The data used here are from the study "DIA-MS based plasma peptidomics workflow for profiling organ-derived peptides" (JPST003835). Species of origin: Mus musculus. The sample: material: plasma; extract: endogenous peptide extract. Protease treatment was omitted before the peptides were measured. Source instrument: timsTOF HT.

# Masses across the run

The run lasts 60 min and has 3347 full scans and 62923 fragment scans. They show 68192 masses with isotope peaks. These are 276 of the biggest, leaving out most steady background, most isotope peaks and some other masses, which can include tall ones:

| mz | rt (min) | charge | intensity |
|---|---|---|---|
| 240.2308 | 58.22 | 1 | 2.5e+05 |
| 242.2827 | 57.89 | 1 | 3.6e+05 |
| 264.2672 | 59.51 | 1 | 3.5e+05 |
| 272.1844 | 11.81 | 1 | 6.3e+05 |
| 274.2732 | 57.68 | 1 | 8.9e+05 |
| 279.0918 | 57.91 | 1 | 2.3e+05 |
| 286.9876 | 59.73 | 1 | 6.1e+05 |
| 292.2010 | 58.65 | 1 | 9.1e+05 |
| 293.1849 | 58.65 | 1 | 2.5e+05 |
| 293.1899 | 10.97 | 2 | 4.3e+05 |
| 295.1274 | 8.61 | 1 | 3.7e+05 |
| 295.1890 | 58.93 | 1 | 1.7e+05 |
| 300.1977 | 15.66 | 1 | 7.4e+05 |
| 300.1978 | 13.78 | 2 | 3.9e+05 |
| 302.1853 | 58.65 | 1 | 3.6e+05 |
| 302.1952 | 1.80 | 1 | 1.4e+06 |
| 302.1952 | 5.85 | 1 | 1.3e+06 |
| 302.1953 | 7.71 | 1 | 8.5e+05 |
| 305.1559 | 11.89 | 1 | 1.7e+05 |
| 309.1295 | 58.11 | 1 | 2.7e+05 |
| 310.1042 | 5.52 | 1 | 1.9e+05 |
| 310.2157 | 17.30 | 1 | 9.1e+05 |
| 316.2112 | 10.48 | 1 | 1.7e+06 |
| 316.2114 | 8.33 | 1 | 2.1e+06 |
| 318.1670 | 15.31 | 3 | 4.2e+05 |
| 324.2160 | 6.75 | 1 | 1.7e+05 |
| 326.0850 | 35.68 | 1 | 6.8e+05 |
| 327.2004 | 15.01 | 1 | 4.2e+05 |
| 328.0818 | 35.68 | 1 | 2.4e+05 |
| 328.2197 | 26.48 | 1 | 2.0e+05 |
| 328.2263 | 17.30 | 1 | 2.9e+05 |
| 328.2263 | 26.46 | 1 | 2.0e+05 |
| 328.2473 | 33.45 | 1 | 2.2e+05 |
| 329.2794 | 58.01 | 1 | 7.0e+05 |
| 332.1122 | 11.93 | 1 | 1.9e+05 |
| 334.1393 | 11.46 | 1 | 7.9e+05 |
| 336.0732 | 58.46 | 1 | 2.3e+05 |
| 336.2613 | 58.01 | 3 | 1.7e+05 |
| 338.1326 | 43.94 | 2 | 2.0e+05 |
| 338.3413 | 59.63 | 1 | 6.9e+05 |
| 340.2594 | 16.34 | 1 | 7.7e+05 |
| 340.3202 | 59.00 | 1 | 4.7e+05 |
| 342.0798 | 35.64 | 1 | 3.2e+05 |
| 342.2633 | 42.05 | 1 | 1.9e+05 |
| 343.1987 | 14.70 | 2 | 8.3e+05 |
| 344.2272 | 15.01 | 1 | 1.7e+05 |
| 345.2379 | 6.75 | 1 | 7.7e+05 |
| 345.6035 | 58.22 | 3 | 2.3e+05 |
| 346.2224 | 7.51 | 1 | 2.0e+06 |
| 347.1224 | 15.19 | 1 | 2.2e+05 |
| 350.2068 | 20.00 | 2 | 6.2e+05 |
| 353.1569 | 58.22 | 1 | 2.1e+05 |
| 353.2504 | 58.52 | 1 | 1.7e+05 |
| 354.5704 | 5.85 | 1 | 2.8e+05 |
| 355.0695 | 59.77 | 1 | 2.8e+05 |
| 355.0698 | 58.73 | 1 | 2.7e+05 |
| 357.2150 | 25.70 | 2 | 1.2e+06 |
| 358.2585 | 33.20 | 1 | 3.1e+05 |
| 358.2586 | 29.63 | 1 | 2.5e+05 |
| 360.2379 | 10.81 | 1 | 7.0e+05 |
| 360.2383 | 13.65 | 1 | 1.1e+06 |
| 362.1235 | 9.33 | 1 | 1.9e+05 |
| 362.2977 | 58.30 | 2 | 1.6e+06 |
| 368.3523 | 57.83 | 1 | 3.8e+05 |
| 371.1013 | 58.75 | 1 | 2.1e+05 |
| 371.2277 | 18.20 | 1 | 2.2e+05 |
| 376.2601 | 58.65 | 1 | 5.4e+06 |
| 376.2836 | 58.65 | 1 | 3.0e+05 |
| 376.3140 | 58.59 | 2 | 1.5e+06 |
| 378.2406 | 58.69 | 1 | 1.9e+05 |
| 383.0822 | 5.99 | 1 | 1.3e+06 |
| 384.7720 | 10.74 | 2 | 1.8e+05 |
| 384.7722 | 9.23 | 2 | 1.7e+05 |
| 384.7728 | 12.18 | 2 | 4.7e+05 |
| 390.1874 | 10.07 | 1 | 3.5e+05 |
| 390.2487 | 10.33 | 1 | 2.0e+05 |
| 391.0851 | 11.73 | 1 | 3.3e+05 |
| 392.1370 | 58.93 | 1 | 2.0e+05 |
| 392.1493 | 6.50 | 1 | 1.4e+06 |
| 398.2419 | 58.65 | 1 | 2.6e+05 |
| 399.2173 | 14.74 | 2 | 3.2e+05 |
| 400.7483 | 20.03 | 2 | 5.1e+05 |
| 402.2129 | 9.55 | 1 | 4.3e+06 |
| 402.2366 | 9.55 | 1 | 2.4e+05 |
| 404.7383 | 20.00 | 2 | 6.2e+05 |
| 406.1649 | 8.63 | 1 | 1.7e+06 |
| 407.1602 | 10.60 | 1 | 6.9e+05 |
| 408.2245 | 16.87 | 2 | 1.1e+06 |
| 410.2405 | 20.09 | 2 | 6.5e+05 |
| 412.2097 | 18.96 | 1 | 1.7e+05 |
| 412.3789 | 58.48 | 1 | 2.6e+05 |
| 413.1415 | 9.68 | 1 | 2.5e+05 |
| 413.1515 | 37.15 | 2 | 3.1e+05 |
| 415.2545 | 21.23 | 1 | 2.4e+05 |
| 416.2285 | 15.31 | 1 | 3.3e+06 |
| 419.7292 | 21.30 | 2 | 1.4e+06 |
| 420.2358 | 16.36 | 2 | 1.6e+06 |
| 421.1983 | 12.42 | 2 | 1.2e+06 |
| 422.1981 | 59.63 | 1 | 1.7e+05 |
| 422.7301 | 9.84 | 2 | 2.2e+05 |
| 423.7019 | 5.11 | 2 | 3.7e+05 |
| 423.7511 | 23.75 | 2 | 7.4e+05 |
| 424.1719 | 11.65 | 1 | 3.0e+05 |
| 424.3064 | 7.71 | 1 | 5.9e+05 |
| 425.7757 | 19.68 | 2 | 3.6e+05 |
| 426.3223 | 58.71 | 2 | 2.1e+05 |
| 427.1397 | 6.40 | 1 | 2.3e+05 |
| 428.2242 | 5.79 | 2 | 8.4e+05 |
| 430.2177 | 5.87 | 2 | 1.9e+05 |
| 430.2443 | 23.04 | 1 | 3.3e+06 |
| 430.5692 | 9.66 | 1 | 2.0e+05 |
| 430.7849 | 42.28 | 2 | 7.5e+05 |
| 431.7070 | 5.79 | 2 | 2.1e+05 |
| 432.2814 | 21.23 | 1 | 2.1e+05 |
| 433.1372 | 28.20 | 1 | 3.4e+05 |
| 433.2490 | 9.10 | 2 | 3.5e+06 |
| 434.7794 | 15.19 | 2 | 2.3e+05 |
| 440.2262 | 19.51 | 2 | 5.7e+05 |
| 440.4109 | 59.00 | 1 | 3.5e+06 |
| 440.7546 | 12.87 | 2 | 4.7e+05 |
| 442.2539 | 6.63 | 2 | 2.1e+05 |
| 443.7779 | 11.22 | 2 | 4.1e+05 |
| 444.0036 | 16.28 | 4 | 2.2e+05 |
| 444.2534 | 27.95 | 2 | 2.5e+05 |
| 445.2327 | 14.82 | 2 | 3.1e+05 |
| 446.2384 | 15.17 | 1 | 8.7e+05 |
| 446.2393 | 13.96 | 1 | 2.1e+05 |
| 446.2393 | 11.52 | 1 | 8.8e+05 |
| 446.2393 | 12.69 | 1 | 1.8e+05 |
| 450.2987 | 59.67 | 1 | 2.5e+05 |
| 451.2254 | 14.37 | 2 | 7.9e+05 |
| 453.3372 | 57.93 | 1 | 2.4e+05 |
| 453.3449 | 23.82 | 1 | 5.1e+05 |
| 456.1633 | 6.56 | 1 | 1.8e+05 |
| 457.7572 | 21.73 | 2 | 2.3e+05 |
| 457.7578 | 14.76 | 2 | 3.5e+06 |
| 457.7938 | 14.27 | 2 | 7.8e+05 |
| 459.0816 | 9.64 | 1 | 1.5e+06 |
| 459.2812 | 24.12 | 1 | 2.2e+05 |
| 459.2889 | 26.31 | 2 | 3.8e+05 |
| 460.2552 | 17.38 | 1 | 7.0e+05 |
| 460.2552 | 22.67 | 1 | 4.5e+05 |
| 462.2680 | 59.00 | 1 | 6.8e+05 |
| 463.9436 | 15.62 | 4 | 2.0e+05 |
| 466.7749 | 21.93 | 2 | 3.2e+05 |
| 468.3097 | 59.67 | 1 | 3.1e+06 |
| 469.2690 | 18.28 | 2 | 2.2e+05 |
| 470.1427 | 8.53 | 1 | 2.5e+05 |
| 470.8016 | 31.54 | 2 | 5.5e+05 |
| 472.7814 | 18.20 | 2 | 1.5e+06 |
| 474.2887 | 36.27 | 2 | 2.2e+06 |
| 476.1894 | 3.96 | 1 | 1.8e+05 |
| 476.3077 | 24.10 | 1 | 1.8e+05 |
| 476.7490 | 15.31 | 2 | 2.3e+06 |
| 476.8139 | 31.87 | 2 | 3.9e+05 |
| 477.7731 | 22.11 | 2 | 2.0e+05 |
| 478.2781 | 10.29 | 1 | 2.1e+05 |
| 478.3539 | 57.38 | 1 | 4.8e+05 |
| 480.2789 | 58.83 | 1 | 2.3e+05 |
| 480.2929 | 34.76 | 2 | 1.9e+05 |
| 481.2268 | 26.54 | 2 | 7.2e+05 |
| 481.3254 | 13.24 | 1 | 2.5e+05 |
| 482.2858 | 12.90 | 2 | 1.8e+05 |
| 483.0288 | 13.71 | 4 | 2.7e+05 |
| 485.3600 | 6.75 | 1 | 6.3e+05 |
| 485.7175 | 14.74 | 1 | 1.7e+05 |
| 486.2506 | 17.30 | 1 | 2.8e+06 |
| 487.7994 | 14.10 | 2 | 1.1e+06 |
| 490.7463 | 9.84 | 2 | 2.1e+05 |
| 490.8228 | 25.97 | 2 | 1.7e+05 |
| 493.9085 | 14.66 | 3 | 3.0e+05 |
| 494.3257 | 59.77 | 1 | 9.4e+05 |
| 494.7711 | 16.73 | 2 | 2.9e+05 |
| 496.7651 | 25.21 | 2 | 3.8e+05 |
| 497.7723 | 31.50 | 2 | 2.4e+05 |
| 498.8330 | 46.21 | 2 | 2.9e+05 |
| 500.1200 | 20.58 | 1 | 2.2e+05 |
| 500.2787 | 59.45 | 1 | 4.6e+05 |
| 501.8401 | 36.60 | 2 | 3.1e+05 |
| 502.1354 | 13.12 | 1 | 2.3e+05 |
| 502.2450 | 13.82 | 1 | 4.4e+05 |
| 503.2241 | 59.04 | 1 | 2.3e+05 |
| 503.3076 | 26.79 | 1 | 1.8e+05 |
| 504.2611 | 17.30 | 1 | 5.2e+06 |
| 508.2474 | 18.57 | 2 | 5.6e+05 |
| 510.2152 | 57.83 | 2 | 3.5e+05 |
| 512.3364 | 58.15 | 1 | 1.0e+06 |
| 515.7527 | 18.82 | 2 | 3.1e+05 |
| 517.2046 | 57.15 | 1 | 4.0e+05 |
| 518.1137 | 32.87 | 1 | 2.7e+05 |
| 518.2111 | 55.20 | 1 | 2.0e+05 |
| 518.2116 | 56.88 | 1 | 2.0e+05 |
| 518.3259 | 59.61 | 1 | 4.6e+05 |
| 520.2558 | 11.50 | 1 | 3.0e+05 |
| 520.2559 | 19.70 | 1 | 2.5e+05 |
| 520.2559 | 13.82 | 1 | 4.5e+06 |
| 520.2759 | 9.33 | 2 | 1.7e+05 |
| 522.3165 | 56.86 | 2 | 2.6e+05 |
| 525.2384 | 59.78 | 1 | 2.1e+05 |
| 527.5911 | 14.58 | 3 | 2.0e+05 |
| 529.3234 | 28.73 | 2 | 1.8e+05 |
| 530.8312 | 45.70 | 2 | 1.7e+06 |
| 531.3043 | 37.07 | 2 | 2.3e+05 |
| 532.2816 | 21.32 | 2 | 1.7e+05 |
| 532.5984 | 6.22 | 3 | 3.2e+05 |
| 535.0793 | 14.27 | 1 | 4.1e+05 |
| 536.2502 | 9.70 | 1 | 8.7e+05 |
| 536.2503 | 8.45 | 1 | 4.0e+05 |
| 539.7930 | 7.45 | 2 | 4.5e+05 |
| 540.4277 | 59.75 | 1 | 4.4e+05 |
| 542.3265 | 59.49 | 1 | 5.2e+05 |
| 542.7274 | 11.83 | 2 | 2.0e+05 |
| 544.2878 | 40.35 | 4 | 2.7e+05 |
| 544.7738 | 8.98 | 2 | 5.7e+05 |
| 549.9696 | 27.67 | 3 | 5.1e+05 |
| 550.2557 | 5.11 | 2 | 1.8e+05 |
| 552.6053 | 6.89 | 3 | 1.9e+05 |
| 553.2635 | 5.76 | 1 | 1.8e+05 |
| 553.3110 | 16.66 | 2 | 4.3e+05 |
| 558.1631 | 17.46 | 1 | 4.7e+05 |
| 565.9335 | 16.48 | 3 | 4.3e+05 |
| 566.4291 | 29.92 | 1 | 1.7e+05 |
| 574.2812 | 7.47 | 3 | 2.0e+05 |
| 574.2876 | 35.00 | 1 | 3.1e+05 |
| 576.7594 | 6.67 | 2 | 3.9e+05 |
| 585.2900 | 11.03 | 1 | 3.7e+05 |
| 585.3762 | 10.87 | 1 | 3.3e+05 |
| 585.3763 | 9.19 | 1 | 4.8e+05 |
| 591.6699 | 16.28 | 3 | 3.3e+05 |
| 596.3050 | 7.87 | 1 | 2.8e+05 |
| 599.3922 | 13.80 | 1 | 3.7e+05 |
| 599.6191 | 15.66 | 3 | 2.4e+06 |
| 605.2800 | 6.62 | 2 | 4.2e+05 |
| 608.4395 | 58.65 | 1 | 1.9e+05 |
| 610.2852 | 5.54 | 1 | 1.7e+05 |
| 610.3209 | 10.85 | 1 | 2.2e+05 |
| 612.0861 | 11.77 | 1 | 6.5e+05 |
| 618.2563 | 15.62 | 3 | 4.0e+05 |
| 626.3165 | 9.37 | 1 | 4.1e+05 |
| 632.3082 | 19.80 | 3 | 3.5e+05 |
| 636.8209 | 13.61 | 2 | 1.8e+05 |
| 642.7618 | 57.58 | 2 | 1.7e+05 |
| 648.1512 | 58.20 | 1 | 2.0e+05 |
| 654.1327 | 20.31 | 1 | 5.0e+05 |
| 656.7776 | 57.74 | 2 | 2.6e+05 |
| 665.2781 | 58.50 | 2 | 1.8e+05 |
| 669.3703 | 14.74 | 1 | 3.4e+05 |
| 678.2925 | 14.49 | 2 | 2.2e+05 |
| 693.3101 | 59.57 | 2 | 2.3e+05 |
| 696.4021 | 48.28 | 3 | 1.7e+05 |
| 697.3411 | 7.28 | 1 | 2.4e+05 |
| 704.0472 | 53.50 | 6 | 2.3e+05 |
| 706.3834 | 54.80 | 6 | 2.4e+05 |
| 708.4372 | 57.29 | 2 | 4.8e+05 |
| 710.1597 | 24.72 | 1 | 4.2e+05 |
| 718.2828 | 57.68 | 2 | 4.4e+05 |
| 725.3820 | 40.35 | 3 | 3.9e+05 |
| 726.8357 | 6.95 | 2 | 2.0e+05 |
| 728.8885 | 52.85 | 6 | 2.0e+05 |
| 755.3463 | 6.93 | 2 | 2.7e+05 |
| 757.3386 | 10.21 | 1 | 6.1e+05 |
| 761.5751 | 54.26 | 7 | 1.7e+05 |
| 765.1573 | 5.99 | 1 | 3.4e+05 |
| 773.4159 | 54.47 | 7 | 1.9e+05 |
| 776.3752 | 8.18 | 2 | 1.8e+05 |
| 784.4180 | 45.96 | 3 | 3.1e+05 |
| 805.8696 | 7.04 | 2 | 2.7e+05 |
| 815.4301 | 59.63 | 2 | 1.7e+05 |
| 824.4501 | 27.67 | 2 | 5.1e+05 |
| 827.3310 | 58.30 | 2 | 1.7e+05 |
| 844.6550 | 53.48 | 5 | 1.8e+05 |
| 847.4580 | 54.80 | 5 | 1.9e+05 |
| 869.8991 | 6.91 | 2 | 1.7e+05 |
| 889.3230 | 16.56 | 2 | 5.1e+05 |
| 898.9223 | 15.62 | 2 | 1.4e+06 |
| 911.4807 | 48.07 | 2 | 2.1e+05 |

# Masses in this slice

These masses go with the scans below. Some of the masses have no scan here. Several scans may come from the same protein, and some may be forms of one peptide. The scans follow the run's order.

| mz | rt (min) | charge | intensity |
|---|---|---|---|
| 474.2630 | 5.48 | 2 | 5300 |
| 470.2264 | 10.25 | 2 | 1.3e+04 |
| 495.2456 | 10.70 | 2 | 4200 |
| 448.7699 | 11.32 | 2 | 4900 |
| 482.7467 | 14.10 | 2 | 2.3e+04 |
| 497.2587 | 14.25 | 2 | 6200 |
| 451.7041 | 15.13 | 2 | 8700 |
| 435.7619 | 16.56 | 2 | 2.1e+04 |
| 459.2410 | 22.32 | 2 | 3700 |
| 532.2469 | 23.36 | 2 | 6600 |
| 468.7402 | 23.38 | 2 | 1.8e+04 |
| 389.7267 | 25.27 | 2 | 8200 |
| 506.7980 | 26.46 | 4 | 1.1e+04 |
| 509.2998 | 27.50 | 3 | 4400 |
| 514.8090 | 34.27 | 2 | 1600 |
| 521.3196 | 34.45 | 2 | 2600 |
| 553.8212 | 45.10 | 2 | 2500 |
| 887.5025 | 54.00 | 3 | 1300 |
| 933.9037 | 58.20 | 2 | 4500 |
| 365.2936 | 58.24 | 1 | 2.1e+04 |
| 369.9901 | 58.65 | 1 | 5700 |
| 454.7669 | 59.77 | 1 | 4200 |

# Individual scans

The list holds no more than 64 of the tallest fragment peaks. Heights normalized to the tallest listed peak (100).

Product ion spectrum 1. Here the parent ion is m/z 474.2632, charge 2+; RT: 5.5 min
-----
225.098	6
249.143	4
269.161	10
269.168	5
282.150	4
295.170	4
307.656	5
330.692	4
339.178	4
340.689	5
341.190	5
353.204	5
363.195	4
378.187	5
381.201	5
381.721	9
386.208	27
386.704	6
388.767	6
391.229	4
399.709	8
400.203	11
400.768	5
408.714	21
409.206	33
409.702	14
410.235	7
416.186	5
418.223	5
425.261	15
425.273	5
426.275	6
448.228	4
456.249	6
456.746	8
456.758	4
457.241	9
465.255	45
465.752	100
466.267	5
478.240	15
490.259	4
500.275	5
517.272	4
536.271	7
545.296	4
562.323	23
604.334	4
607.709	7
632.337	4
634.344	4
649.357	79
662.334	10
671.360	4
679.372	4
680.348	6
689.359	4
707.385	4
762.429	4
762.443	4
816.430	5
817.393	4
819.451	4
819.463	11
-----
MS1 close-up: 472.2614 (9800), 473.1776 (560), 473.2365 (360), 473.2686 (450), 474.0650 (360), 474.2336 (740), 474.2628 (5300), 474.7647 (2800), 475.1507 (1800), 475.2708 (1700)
Fragment ions:
- int SH, 225.098
- y2, 269.161
- b3-NH3, 282.150
- int SHR, 381.201
- y6(2+), 381.721
- b4, 386.208
- b7-H2O(2+), 399.709
- b7-NH3(2+), 400.203
- b7(2+), 408.714
- y7(2+), 410.235
- y3, 425.261
- precursor-H2O(2+), 465.255
- precursor-NH3(2+), 465.752
- y4-NH3, 545.296
- y4, 562.323
- y5-NH3, 632.337
- y5, 649.357
- b6-NH3, 662.334
- b6, 679.372
- y6, 762.443
- b7, 816.430
- y7, 819.463
Possible sequences:
1. QGISHRHL | near certain
Protein: U5 small nuclear ribonucleoprotein 200 kDa helicase (Snrnp200, Q6P4T2)

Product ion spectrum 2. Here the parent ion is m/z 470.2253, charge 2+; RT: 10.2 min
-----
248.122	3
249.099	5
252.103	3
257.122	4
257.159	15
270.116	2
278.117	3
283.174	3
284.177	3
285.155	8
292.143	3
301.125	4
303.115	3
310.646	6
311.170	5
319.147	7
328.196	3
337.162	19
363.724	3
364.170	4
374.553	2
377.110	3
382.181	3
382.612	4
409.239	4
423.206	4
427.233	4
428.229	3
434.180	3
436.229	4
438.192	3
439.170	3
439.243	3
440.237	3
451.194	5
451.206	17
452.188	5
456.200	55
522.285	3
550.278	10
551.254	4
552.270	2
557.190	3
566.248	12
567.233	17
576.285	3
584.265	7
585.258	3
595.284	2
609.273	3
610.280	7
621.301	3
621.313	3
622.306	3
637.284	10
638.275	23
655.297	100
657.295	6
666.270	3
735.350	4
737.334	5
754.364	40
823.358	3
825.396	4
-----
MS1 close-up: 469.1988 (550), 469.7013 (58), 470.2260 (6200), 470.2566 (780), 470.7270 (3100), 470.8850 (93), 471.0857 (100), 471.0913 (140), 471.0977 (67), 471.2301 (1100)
Fragment ions:
- a4, 257.159
- b4, 285.155
- int AQH, 337.162
- int VAQH, 436.229
- y3-H2O, 438.192
- y3-NH3, 439.170
- int AQHN, 451.206
- y3, 456.200
- y4-H2O, 566.248
- y4-NH3, 567.233
- y4, 584.265
- b7, 621.313
- y5-NH3, 638.275
- y5, 655.297
- b8, 735.350
- y6-NH3, 737.334
- y6, 754.364
- y7, 825.396
Possible sequences:
1. GGAVAQHNW | near certain
Protein: Sarcosine dehydrogenase, mitochondrial (Sardh, Q99LB7)

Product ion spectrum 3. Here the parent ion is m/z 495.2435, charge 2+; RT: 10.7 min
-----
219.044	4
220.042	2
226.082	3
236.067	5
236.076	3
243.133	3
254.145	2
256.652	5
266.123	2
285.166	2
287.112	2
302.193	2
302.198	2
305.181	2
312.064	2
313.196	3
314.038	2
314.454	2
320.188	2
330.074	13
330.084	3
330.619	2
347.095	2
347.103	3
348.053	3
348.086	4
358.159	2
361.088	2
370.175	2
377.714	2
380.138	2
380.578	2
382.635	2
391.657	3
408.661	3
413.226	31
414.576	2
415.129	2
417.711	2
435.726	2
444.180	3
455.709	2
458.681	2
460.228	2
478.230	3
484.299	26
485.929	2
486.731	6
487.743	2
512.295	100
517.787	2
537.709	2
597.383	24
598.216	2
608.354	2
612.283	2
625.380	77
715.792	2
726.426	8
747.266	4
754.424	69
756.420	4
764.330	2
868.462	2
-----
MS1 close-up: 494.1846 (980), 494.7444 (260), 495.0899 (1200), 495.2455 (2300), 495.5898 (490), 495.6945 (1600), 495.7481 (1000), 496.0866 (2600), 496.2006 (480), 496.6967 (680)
Fragment ions:
- y2-NH3, 219.044
- y2, 236.067
- int IE, 243.133
- b5(2+), 256.652
- b3, 285.166
- b6(2+), 313.196
- y3-H2O, 347.103
- y3-NH3, 348.086
- b7(2+), 377.714
- b4, 413.226
- a5, 484.299
- precursor-NH3(2+), 486.731
- b5, 512.295
- a6, 597.383
- b6-NH3, 608.354
- b6, 625.380
- a7, 726.426
- b7, 754.424
- b8, 868.462
Possible sequences:
1. RGAQVIENC | near certain
Protein: Sarcosine dehydrogenase, mitochondrial (Sardh, Q99LB7)

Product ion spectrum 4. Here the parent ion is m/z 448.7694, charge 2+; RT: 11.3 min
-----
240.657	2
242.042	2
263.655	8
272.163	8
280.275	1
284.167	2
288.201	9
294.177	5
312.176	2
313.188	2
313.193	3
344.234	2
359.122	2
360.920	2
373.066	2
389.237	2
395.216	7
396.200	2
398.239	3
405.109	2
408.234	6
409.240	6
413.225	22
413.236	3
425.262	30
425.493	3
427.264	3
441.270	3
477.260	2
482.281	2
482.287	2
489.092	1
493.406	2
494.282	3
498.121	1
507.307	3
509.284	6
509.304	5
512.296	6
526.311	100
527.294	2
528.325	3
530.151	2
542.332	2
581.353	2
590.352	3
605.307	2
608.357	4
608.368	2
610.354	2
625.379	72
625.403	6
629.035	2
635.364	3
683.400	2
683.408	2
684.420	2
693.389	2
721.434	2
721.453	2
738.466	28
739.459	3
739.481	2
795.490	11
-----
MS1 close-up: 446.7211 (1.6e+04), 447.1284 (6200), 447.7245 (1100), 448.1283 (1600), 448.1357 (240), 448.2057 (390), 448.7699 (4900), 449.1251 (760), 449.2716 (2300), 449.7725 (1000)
Fragment ions:
- y4(2+), 263.655
- b3, 272.163
- y2, 288.201
- y5(2+), 313.193
- y7-H2O(2+), 389.237
- int THR, 395.216
- y7(2+), 398.239
- y3-NH3, 408.234
- y3, 425.262
- int VTHR, 494.282
- y4-NH3, 509.284
- y4, 526.311
- y5-NH3, 608.357
- y5, 625.379
- y6-NH3, 721.434
- y6, 738.466
- y7, 795.490
Possible sequences:
1. TGLVTHRL | near certain
Protein: Supervillin (Svil, Q8K4L3)

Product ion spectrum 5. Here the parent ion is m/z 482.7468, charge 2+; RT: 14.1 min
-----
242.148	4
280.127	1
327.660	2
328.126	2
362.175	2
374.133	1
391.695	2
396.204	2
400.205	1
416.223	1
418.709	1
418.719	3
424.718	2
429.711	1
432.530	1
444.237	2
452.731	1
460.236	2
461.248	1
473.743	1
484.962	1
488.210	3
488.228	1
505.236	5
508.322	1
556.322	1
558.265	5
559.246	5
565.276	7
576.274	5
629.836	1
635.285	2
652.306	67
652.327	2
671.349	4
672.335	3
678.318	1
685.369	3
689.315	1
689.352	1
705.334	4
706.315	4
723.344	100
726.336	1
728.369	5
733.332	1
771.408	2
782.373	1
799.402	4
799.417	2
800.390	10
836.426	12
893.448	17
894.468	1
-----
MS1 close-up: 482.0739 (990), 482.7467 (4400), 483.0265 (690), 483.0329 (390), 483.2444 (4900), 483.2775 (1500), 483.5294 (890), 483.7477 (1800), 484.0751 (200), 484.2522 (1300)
Fragment ions:
- b3, 242.148
- y2, 280.127
- y6(2+), 362.175
- b8-NH3(2+), 391.695
- b8(2+), 400.205
- y7(2+), 418.719
- precursor-H2O(2+), 473.743
- b6, 556.322
- y4, 565.276
- y5-NH3, 635.285
- y5, 652.306
- b7, 685.369
- y6-H2O, 705.334
- y6-NH3, 706.315
- y6, 723.344
- a8, 771.408
- b8-NH3, 782.373
- b8, 799.402
- y7, 836.426
- y8, 893.448
Possible sequences:
1. AGLASRENF | near certain
Protein: Supervillin (Svil, Q8K4L3)

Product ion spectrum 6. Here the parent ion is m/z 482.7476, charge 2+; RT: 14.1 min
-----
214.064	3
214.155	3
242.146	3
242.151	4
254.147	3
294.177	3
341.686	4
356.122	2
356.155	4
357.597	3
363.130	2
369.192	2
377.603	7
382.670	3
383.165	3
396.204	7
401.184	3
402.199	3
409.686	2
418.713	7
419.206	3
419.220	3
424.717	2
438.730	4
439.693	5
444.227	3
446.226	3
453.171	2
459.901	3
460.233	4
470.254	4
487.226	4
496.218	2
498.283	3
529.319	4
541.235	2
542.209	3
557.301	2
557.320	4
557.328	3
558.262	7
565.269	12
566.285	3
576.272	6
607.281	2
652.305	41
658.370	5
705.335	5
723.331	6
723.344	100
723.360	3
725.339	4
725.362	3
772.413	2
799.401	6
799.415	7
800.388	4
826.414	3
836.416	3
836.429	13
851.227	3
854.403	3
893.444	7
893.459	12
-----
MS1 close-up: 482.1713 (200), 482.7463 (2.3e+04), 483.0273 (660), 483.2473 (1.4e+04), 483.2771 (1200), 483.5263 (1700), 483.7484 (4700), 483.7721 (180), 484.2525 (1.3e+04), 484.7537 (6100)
The same precursor as scan 5 and at about the same time. The peaks in common include that scan's b3, b8, y4, y5, y6, y7, y7(2+) and y8.
Fragment ions:
- a3, 214.155
- b3, 242.151
- y7(2+), 418.713
- int SREN, 487.226
- y4, 565.269
- y5, 652.305
- y6-H2O, 705.335
- y6, 723.344
- b8, 799.401
- y7, 836.429
- y8, 893.444
Possible sequences:
1. AGLASRENF | near certain
Protein: Supervillin (Svil, Q8K4L3)

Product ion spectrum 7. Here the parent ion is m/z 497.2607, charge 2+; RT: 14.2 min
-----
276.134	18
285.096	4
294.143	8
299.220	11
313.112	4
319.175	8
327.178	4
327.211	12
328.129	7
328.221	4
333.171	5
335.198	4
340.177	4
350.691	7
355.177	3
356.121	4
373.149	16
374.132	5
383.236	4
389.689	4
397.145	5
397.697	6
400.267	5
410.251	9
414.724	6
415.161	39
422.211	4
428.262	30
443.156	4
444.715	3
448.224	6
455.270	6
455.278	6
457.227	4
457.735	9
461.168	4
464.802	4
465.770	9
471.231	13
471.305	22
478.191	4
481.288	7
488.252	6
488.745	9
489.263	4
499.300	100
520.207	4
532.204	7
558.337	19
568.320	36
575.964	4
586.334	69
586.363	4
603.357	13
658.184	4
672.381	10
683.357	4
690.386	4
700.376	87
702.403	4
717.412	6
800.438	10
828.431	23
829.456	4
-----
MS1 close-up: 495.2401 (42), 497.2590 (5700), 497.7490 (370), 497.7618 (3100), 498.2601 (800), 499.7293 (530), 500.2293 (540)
Fragment ions:
- y2-H2O, 276.134
- y2, 294.143
- a3, 299.220
- b3, 327.211
- b7(2+), 350.691
- a4, 400.267
- b4-H2O, 410.251
- b8(2+), 414.724
- b4, 428.262
- a5, 471.305
- y4-NH3, 478.191
- b5-H2O, 481.288
- precursor-H2O(2+), 488.252
- precursor-NH3(2+), 488.745
- b5, 499.300
- a6, 558.337
- b6-H2O, 568.320
- b6, 586.334
- a7, 672.381
- b7-NH3, 683.357
- b7, 700.376
- a8, 800.438
- b8, 828.431
Possible sequences:
1. RGLTASNQF | near certain
Protein: FERM, ARHGEF and pleckstrin domain-containing protein 1 (Farp1, F8VPU2)

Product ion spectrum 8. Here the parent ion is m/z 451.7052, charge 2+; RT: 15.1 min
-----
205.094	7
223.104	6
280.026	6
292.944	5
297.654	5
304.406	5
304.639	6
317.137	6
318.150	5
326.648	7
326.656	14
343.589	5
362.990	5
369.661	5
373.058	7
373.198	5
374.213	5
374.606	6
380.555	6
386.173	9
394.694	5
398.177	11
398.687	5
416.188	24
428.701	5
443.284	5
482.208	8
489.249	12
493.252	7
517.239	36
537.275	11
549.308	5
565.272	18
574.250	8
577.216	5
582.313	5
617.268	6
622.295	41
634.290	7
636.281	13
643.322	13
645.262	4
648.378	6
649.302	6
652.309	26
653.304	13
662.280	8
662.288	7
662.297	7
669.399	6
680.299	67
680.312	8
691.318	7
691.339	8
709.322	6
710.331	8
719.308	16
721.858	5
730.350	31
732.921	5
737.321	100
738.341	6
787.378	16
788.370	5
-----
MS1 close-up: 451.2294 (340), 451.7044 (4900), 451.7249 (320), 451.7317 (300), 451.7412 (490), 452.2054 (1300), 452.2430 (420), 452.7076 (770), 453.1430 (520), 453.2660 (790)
Fragment ions:
- y2, 223.104
- y3, 386.173
- b4-H2O, 398.177
- b4, 416.188
- b5, 517.239
- y5, 643.322
- a6, 652.309
- b6-H2O, 662.288
- b6, 680.299
- a7, 709.322
- b7-H2O, 719.308
- y6, 730.350
- b7, 737.321
- y7, 787.378
Possible sequences:
1. DGSRTYGF | near certain
Protein: DENN domain-containing protein 5B (Dennd5b, A2RSQ0)

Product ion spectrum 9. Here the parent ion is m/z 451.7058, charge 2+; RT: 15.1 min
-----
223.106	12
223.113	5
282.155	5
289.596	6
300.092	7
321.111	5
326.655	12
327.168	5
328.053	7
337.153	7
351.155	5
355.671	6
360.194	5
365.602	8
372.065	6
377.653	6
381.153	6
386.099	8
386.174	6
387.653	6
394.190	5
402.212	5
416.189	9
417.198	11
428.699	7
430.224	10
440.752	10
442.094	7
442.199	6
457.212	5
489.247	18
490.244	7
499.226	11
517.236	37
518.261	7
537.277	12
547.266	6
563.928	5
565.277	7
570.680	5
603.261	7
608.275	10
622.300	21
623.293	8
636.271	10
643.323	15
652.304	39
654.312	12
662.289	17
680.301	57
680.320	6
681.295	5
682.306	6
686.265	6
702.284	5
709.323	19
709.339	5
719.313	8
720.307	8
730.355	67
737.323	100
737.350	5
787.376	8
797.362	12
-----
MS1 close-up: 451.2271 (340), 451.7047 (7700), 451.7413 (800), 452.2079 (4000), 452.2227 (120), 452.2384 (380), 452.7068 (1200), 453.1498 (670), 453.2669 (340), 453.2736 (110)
The same precursor as scan 8 and at about the same time. The peaks in common include scan 8's b5, b6, b7, y2, y3, y5, y6 and y7.
Fragment ions:
- y2, 223.106
- y3, 386.174
- y7(2+), 394.190
- int GSRT, 402.212
- b4, 416.189
- b5-H2O, 499.226
- b5, 517.236
- y5, 643.323
- a6, 652.304
- b6-H2O, 662.289
- b6, 680.301
- a7, 709.323
- b7-H2O, 719.313
- b7-NH3, 720.307
- y6, 730.355
- b7, 737.323
- y7, 787.376
Possible sequences:
1. DGSRTYGF | near certain
Protein: DENN domain-containing protein 5B (Dennd5b, A2RSQ0)

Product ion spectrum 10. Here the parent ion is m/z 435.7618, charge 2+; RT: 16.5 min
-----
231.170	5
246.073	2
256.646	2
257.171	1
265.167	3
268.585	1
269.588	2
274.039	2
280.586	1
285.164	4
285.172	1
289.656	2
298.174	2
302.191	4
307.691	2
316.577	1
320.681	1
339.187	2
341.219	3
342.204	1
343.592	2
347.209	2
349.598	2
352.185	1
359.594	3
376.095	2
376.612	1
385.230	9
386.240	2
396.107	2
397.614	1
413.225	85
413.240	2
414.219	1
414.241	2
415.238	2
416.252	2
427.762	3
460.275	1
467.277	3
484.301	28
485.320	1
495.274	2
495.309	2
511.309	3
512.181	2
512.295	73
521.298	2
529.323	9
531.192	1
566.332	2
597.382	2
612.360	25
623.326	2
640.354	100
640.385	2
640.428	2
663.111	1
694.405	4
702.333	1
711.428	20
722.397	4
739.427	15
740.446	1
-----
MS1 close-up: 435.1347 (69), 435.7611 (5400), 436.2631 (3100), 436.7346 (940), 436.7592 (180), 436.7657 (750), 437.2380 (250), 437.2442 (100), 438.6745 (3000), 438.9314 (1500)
Fragment ions:
- y2, 231.170
- b5(2+), 256.646
- a3, 257.171
- b3, 285.164
- b6(2+), 320.681
- y3-H2O, 341.219
- y3-NH3, 342.204
- a4, 385.230
- b4, 413.225
- a5, 484.301
- b5-NH3, 495.274
- b5, 512.295
- a6, 612.360
- b6-NH3, 623.326
- b6, 640.354
- a7, 711.428
- b7-NH3, 722.397
- b7, 739.427
Possible sequences:
1. RGAQVQVL | very likely
Protein: Supervillin (Svil, Q8K4L3)

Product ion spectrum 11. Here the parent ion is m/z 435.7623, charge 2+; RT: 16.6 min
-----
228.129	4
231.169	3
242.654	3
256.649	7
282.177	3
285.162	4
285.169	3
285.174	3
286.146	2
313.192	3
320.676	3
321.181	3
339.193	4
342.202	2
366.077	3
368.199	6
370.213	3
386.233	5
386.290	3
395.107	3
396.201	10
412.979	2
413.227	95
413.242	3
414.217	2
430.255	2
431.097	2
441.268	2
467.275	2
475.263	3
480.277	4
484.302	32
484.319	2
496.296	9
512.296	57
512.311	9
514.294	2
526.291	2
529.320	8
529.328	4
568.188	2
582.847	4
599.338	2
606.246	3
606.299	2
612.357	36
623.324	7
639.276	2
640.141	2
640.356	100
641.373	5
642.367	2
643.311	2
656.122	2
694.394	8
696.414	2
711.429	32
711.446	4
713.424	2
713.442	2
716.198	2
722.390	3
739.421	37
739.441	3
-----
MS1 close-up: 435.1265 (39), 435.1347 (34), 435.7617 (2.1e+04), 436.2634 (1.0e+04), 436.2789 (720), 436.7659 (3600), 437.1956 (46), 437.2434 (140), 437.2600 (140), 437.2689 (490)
The same precursor as scan 10 and at about the same time. Shared peaks include scan 10's b3, b4, b5, b5(2+), b6, b6(2+), b7 and y2.
Fragment ions:
- y2, 231.169
- b5(2+), 256.649
- b3, 285.169
- b6(2+), 320.676
- y3-NH3, 342.202
- b7(2+), 370.213
- b4-NH3, 396.201
- b4, 413.227
- y4-NH3, 441.268
- a5, 484.302
- b5, 512.296
- a6, 612.357
- b6-NH3, 623.324
- b6, 640.356
- a7, 711.429
- b7-NH3, 722.390
- b7, 739.421
Possible sequences:
1. RGAQVQVL | very likely
Protein: Supervillin (Svil, Q8K4L3)

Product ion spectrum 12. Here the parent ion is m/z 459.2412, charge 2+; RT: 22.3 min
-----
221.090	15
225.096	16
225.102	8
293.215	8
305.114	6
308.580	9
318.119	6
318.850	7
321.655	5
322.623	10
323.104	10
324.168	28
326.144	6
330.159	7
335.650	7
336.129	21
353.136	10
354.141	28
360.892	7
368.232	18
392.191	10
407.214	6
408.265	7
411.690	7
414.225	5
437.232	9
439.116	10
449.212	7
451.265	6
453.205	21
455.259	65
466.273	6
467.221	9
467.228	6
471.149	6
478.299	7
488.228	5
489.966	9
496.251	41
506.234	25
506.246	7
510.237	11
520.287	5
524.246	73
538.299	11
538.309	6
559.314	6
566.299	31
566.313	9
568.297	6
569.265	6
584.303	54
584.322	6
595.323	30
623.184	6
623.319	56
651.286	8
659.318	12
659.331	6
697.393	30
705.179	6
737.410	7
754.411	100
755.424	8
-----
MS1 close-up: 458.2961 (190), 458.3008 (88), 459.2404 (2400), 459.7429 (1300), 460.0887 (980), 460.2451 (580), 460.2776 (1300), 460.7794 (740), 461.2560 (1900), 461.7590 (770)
Fragment ions:
- b2, 221.090
- int SHV, 324.168
- int ESH-H2O, 336.129
- int ESH, 354.141
- y3, 368.232
- y4, 455.259
- int IESH, 467.228
- y5-H2O, 566.299
- y5, 584.303
- y6, 697.393
- y7, 754.411
Possible sequences:
1. YGIESHVL | near certain
Protein: Sarcosine dehydrogenase, mitochondrial (Sardh, Q99LB7)

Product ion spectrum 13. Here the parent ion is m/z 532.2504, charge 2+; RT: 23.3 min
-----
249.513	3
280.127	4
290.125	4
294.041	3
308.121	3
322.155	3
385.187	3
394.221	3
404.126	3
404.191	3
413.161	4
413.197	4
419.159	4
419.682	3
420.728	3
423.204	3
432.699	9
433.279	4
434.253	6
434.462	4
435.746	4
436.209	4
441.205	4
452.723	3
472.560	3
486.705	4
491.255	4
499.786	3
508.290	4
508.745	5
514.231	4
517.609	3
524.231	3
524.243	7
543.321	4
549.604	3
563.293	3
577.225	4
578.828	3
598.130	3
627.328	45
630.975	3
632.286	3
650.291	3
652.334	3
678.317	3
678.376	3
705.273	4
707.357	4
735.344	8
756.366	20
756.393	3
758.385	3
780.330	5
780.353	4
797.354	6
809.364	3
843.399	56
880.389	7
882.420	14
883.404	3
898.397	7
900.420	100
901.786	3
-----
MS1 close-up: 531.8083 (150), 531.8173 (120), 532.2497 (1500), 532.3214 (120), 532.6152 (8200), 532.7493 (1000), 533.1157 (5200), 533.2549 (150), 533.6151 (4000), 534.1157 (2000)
Fragment ions:
- a3, 280.127
- b3, 308.121
- y7-H2O(2+), 413.197
- b4-H2O, 419.159
- y5, 627.328
- b6-H2O, 632.286
- b6, 650.291
- y6, 756.366
- b7-NH3, 780.330
- b7, 797.354
- y7, 843.399
- b8-H2O, 880.389
- y8-H2O, 882.420
- y8-NH3, 883.404
- b8, 898.397
- y8, 900.420
Possible sequences:
1. YGSEGRFTF | very likely
Protein: Transmembrane emp24 domain-containing protein 4 (Tmed4, Q8R1V4) (or a close relative)

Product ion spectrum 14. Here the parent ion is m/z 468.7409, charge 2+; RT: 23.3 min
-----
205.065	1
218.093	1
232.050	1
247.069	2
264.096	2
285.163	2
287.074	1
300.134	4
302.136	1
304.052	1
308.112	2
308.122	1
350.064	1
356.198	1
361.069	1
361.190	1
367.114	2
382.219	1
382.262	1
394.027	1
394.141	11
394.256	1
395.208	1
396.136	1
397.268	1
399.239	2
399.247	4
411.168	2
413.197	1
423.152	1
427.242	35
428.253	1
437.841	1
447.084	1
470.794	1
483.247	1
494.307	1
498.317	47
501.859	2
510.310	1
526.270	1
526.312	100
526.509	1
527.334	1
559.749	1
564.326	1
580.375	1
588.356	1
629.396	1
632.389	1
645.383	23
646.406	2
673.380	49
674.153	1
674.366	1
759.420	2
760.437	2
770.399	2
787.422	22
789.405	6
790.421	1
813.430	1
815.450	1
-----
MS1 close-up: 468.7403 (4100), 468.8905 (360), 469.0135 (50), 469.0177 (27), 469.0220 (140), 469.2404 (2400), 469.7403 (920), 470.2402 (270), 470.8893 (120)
Fragment ions:
- b3, 285.163
- b4, 356.198
- int VFN, 361.190
- y3-NH3, 394.141
- a5, 399.247
- y3, 411.168
- b5, 427.242
- a6, 498.317
- b6, 526.312
- a7, 645.383
- b7, 673.380
- b8-NH3, 770.399
- b8, 787.422
Possible sequences:
1. RGAAAVFNM | near certain
Protein: Sarcosine dehydrogenase, mitochondrial (Sardh, Q99LB7)

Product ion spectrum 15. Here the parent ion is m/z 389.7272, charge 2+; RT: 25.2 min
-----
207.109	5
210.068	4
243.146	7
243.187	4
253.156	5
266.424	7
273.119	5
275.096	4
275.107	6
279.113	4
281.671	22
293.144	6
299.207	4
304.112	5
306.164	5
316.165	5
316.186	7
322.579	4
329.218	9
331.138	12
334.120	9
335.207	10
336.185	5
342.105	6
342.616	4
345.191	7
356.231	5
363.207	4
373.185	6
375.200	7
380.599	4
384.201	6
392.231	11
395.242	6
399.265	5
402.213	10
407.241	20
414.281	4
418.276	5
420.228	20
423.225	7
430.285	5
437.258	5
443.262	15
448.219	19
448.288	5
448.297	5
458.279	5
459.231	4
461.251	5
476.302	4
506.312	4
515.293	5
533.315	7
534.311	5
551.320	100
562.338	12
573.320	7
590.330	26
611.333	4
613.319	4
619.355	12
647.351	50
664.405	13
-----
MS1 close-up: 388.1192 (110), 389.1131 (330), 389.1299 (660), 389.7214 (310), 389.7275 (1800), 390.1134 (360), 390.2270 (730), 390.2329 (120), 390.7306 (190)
Fragment ions:
- int GIK, 299.207
- int IKS, 329.218
- b4, 356.231
- int KSFG, 420.228
- y4, 423.225
- b5, 443.262
- y5, 551.320
- a6, 562.338
- b6, 590.330
- a7, 619.355
- b7, 647.351
- y6, 664.405
Possible sequences:
1. GGIKSFGL | near certain
Protein: F-box DNA helicase 1 (Fbh1, Q8K2I9)

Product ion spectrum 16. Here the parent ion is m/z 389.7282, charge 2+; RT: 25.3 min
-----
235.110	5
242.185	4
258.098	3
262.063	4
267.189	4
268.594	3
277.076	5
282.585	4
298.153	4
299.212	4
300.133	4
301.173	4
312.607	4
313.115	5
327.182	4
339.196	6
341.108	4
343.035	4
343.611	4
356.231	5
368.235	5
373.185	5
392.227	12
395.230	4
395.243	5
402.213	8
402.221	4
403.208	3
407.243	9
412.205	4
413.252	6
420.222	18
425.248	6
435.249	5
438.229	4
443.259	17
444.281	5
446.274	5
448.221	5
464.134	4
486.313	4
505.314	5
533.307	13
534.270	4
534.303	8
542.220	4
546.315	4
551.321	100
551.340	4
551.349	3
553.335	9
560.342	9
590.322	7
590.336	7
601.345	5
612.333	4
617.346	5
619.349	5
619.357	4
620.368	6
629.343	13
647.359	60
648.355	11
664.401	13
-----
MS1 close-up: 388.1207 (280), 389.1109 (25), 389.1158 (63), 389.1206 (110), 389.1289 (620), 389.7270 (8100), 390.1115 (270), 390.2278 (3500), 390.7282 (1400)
Fragment ions:
- int FS, 235.110
- int LK, 242.185
- int GLK, 299.212
- b4, 356.231
- b5-H2O, 395.243
- b5, 413.252
- y5-H2O, 533.307
- y5, 551.321
- a7, 619.357
- b7-H2O, 629.343
- b7, 647.359
- y6, 664.401
Possible sequences:
1. GGLKGFSI | toss-up
2. GGIKSFGL | long shot
The evidence is split between these peptides.

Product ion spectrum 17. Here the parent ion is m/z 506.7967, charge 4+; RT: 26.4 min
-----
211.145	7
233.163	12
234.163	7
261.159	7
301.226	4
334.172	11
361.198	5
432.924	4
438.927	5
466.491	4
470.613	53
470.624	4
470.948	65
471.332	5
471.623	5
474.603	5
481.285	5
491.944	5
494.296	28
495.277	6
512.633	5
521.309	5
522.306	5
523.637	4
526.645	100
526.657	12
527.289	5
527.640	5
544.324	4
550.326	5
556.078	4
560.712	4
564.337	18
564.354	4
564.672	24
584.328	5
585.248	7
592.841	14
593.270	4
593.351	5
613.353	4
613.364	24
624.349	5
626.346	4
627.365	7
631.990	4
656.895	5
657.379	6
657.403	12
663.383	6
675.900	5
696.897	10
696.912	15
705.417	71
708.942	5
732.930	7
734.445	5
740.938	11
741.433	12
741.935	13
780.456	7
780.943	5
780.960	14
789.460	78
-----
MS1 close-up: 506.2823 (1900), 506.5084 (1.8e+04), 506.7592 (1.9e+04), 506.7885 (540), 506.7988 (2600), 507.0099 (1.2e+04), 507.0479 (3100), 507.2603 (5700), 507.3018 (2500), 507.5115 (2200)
Fragment ions:
- int LP, 211.145
- int FL-CO, 233.163
- int FL, 261.159
- b3, 334.172
- y2, 361.198
- y11(3+), 470.613
- y11(3+)+i, 470.948
- y12(3+), 494.296
- y13(3+), 526.645
- b5, 544.324
- y14(3+), 564.337
- y14(3+)+i, 564.672
- y9-NH3(2+), 584.328
- y9(2+), 592.841
- y15(3+), 613.364
- int PKANNV, 624.349
- y10(2+), 656.895
- y11-NH3(2+), 696.897
- y11(2+), 705.417
- y12(2+), 740.938
- y12(2+)+i, 741.433
- y12(2+)+2i, 741.935
- y13-NH3(2+), 780.943
- y13(2+), 789.460
Possible sequences:
1. SVFLPAPKANNVLRRWR | near certain
Protein: Vitamin K-dependent protein Z (Proz, Q9CQW3)

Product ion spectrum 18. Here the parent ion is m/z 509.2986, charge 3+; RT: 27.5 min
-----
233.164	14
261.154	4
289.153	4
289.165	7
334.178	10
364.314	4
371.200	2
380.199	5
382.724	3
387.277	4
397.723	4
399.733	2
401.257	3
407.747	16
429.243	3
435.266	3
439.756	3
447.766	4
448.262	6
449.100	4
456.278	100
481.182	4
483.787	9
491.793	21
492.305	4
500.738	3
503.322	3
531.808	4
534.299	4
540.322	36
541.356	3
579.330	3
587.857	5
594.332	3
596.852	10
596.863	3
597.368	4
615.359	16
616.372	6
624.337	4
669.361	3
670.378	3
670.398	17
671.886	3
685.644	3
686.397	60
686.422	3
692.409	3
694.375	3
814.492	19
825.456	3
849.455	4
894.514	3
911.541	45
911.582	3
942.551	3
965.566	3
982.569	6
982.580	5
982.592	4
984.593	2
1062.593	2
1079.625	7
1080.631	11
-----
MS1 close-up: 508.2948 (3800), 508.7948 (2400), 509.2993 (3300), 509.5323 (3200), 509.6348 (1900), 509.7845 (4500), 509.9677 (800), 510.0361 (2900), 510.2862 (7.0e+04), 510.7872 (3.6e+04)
Compared with scan 17, this peptide measures about 498.28 Da lighter. Recurring here: that scan's b3. Shifted by that mass, divided by the ion's charge: scan 17's y10(2+) to 407.747 (y7(2+) here), y12(2+) to 491.793 (y9(2+) here), y13(2+) to 540.322 (y10(2+) here).
Fragment ions:
- b3, 334.178
- y3, 387.277
- y7(2+), 407.747
- b4-H2O, 429.243
- b9-NH3(2+), 447.766
- b9(2+), 456.278
- y9(2+), 491.793
- y10-NH3(2+), 531.808
- y10(2+), 540.322
- int PAPKAN, 579.330
- y11(2+), 596.863
- y11(2+)+i, 597.368
- b6, 615.359
- y6-NH3, 669.361
- y12(2+), 670.398
- y6, 686.397
- y7, 814.492
- b9-NH3, 894.514
- b9, 911.541
- y9-NH3, 965.566
- y9, 982.580
- y10-NH3, 1062.593
- y10, 1079.625
Possible sequences:
1. SVFLPAPKANNVLR | near certain
Protein: Vitamin K-dependent protein Z (Proz, Q9CQW3)

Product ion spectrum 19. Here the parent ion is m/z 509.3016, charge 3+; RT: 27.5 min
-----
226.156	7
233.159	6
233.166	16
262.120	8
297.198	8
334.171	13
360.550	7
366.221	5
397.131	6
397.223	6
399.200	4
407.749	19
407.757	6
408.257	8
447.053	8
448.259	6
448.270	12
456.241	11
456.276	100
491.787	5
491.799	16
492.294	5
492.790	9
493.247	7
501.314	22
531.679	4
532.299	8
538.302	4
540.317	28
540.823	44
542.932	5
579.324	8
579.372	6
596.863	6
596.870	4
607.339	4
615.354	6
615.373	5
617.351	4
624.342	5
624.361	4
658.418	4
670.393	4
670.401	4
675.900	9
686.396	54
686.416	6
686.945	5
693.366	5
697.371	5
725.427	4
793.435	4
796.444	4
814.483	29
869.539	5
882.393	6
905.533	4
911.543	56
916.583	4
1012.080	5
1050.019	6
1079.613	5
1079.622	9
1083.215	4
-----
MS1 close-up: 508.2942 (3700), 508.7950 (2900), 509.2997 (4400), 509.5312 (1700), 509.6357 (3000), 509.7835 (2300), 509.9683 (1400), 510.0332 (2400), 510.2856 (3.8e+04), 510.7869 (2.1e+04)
The same precursor as scan 18 and at about the same time. The peaks in common include that scan's y6, y7, y7(2+), y9(2+), y10, y10(2+), y11(2+) and y12(2+).
Fragment ions:
- int PK, 226.156
- b3, 334.171
- int ANNV, 399.200
- y7(2+), 407.749
- b9(2+), 456.276
- y9(2+), 491.787
- y9(2+)+i, 492.294
- y4, 501.314
- y10(2+), 540.317
- int PAPKAN, 579.324
- y11(2+), 596.863
- b6, 615.354
- int PKANNV, 624.342
- y12(2+), 670.393
- y6, 686.396
- y7, 814.483
- b9, 911.543
- y10, 1079.622
Possible sequences:
1. SVFLPAPKANNVLR | near certain
Protein: Vitamin K-dependent protein Z (Proz, Q9CQW3)

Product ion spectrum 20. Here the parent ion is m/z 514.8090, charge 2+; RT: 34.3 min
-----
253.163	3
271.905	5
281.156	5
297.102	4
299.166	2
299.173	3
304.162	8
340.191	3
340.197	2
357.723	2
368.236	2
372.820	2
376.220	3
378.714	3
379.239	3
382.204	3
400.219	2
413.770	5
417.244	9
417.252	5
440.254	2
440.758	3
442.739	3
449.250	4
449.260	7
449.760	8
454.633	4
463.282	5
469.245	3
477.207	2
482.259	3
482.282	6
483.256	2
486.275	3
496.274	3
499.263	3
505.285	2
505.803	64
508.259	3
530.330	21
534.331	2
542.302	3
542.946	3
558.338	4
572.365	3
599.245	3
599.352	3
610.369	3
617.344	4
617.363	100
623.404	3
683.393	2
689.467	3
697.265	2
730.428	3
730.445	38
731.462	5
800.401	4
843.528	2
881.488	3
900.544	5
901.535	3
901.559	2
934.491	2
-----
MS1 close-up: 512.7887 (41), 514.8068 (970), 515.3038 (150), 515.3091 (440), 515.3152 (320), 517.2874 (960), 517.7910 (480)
Fragment ions:
- b3-H2O, 281.156
- b3, 299.173
- b7-NH3(2+), 376.220
- y3-NH3, 400.219
- y3, 417.244
- b8-H2O(2+), 440.254
- b8(2+), 449.260
- b5-NH3, 482.259
- precursor-H2O(2+), 505.803
- y4, 530.330
- y5-H2O, 599.352
- y5, 617.363
- y6, 730.445
- y7, 843.528
- y8, 900.544
Possible sequences:
1. QGLLSIREL | near certain
Protein: Neurobeachin like 1 (Nbeal1, E9PYP2)

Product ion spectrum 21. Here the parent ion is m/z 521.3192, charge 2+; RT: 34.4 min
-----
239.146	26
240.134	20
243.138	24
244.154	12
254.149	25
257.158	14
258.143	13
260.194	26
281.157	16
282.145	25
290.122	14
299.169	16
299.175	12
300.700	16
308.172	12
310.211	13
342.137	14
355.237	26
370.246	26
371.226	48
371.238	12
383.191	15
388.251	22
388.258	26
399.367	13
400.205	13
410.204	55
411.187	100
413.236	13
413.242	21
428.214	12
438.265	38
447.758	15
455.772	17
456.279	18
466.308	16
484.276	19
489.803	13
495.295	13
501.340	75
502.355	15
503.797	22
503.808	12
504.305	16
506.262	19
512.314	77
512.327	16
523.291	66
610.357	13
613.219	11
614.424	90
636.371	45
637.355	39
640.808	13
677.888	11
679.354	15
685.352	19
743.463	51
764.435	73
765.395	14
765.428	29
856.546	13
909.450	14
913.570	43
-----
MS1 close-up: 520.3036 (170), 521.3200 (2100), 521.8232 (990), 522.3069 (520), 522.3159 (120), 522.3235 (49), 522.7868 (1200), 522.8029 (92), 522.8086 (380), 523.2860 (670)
Fragment ions:
- int QK, 257.158
- y2, 260.194
- b3-H2O, 281.157
- b3-NH3, 282.145
- b3, 299.169
- y3-H2O, 370.246
- y3-NH3, 371.226
- y3, 388.258
- b4-H2O, 410.204
- b4-NH3, 411.187
- int GLEL, 413.242
- b4, 428.214
- b8(2+), 455.772
- int ELIQ, 484.276
- y4, 501.340
- precursor-H2O(2+), 512.314
- b5-H2O, 523.291
- y5, 614.424
- b6-H2O, 636.371
- b6-NH3, 637.355
- y6, 743.463
- b7-H2O, 764.435
- b7-NH3, 765.428
- y7, 856.546
- y8, 913.570
Possible sequences:
1. QGLELIQKL | near certain
Protein: Serine/threonine-protein kinase N3 (Pkn3, Q8K045)

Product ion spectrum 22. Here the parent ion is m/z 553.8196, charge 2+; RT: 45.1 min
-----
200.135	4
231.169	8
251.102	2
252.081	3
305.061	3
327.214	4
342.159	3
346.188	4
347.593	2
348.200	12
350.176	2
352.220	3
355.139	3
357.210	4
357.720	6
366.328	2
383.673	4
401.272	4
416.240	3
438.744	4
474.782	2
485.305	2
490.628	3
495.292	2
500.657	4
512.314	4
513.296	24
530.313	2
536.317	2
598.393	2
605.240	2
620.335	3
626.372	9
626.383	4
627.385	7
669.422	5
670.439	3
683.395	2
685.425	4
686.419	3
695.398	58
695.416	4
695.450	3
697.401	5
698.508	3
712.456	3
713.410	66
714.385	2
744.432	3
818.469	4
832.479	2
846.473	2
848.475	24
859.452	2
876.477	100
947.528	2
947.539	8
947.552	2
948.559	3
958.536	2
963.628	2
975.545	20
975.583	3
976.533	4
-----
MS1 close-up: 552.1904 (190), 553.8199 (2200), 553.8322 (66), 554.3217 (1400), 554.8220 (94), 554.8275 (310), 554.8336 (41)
Fragment ions:
- y2, 231.169
- int SY, 251.102
- b3, 327.214
- b6-H2O(2+), 348.200
- b6(2+), 357.210
- b7(2+), 438.744
- b4-H2O, 495.292
- b4, 513.296
- b5, 626.372
- b6-H2O, 695.398
- b6, 713.410
- a7, 848.475
- b7-NH3, 859.452
- b7, 876.477
- a8, 947.552
- b8, 975.545
Possible sequences:
1. RGIWLSYVL | near certain
Protein: ORM1-like protein 3 (Ormdl3, Q9CPZ6)

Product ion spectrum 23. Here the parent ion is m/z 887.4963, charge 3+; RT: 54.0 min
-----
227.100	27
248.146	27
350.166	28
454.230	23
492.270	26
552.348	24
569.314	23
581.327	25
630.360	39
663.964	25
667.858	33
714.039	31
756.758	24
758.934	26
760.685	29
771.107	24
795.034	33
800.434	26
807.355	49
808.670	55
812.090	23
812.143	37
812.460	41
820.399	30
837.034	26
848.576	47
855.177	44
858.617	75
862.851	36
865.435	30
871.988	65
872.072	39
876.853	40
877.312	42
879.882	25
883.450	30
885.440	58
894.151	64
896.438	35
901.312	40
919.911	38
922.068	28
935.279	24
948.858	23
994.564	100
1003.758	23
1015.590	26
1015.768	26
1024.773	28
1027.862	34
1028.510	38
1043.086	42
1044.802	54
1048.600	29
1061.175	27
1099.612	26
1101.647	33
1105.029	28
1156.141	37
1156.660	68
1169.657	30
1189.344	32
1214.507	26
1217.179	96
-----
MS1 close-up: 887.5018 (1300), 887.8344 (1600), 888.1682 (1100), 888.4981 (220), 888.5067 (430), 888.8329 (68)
Fragment ions:
- y3, 350.166
- b4, 454.230
- b10(2+), 581.327
- b16-NH3(2+), 871.988
- b20(2+), 1099.612
- y10, 1101.647
- b21(2+), 1156.141
- y22(2+), 1217.179
Possible sequences:
1. NLPEIPRNINIGDISIKVPNLPSF | very likely
Protein: AP-3 complex subunit sigma-1 (Ap3s1, Q9DCR2)

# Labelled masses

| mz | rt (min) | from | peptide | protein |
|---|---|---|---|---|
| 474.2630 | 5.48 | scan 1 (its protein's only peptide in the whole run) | QGISHRHL | Snrnp200 (rests on one peptide) |
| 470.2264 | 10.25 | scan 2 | GGAVAQHNW | Sardh |
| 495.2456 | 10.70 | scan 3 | RGAQVIENC | Sardh |
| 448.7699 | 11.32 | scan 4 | TGLVTHRL | Svil |
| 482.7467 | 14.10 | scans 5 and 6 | AGLASRENF | Svil |
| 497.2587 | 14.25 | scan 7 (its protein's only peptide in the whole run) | RGLTASNQF | Farp1 (rests on one peptide) |
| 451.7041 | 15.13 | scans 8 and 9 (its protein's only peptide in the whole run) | DGSRTYGF | Dennd5b (rests on one peptide) |
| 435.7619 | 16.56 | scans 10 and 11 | RGAQVQVL | Svil |
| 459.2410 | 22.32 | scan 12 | YGIESHVL | Sardh |
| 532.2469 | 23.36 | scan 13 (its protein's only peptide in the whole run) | YGSEGRFTF | Tmed4 (or a close relative) (rests on one peptide) |
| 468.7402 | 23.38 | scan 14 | RGAAAVFNM | Sardh |
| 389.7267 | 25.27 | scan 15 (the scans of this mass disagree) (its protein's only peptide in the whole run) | GGIKSFGL | Fbh1 (rests on one peptide) |
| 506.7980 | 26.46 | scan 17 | SVFLPAPKANNVLRRWR | Proz |
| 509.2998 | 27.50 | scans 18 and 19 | SVFLPAPKANNVLR | Proz |
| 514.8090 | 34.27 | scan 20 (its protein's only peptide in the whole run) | QGLLSIREL | Nbeal1 (rests on one peptide) |
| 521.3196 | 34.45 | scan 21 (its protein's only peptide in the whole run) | QGLELIQKL | Pkn3 (rests on one peptide) |
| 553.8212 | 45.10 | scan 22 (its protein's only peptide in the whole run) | RGIWLSYVL | Ormdl3 (rests on one peptide) |
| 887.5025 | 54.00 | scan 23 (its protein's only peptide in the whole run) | NLPEIPRNINIGDISIKVPNLPSF | Ap3s1 (rests on one peptide) |
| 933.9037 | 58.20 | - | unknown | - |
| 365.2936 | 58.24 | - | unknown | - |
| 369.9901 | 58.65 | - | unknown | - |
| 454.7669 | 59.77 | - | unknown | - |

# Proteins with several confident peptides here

- Scans 2, 3, 12 and 14: 4 peptides of Sarcosine dehydrogenase, mitochondrial (Sardh, Q99LB7). These scans cover residues 176-183, 228-236, 566-574 and 650-658 of its 919 residues.
- Scans 4, 5, 6, 10 and 11: 3 peptides of Supervillin (Svil, Q8K4L3). These scans cover residues 27-34, 1366-1374 and 1796-1803 of its 2170 residues.
- Scans 17, 18 and 19: 2 peptides of Vitamin K-dependent protein Z (Proz, Q9CQW3). These scans cover residues 23-39 of its 399 residues.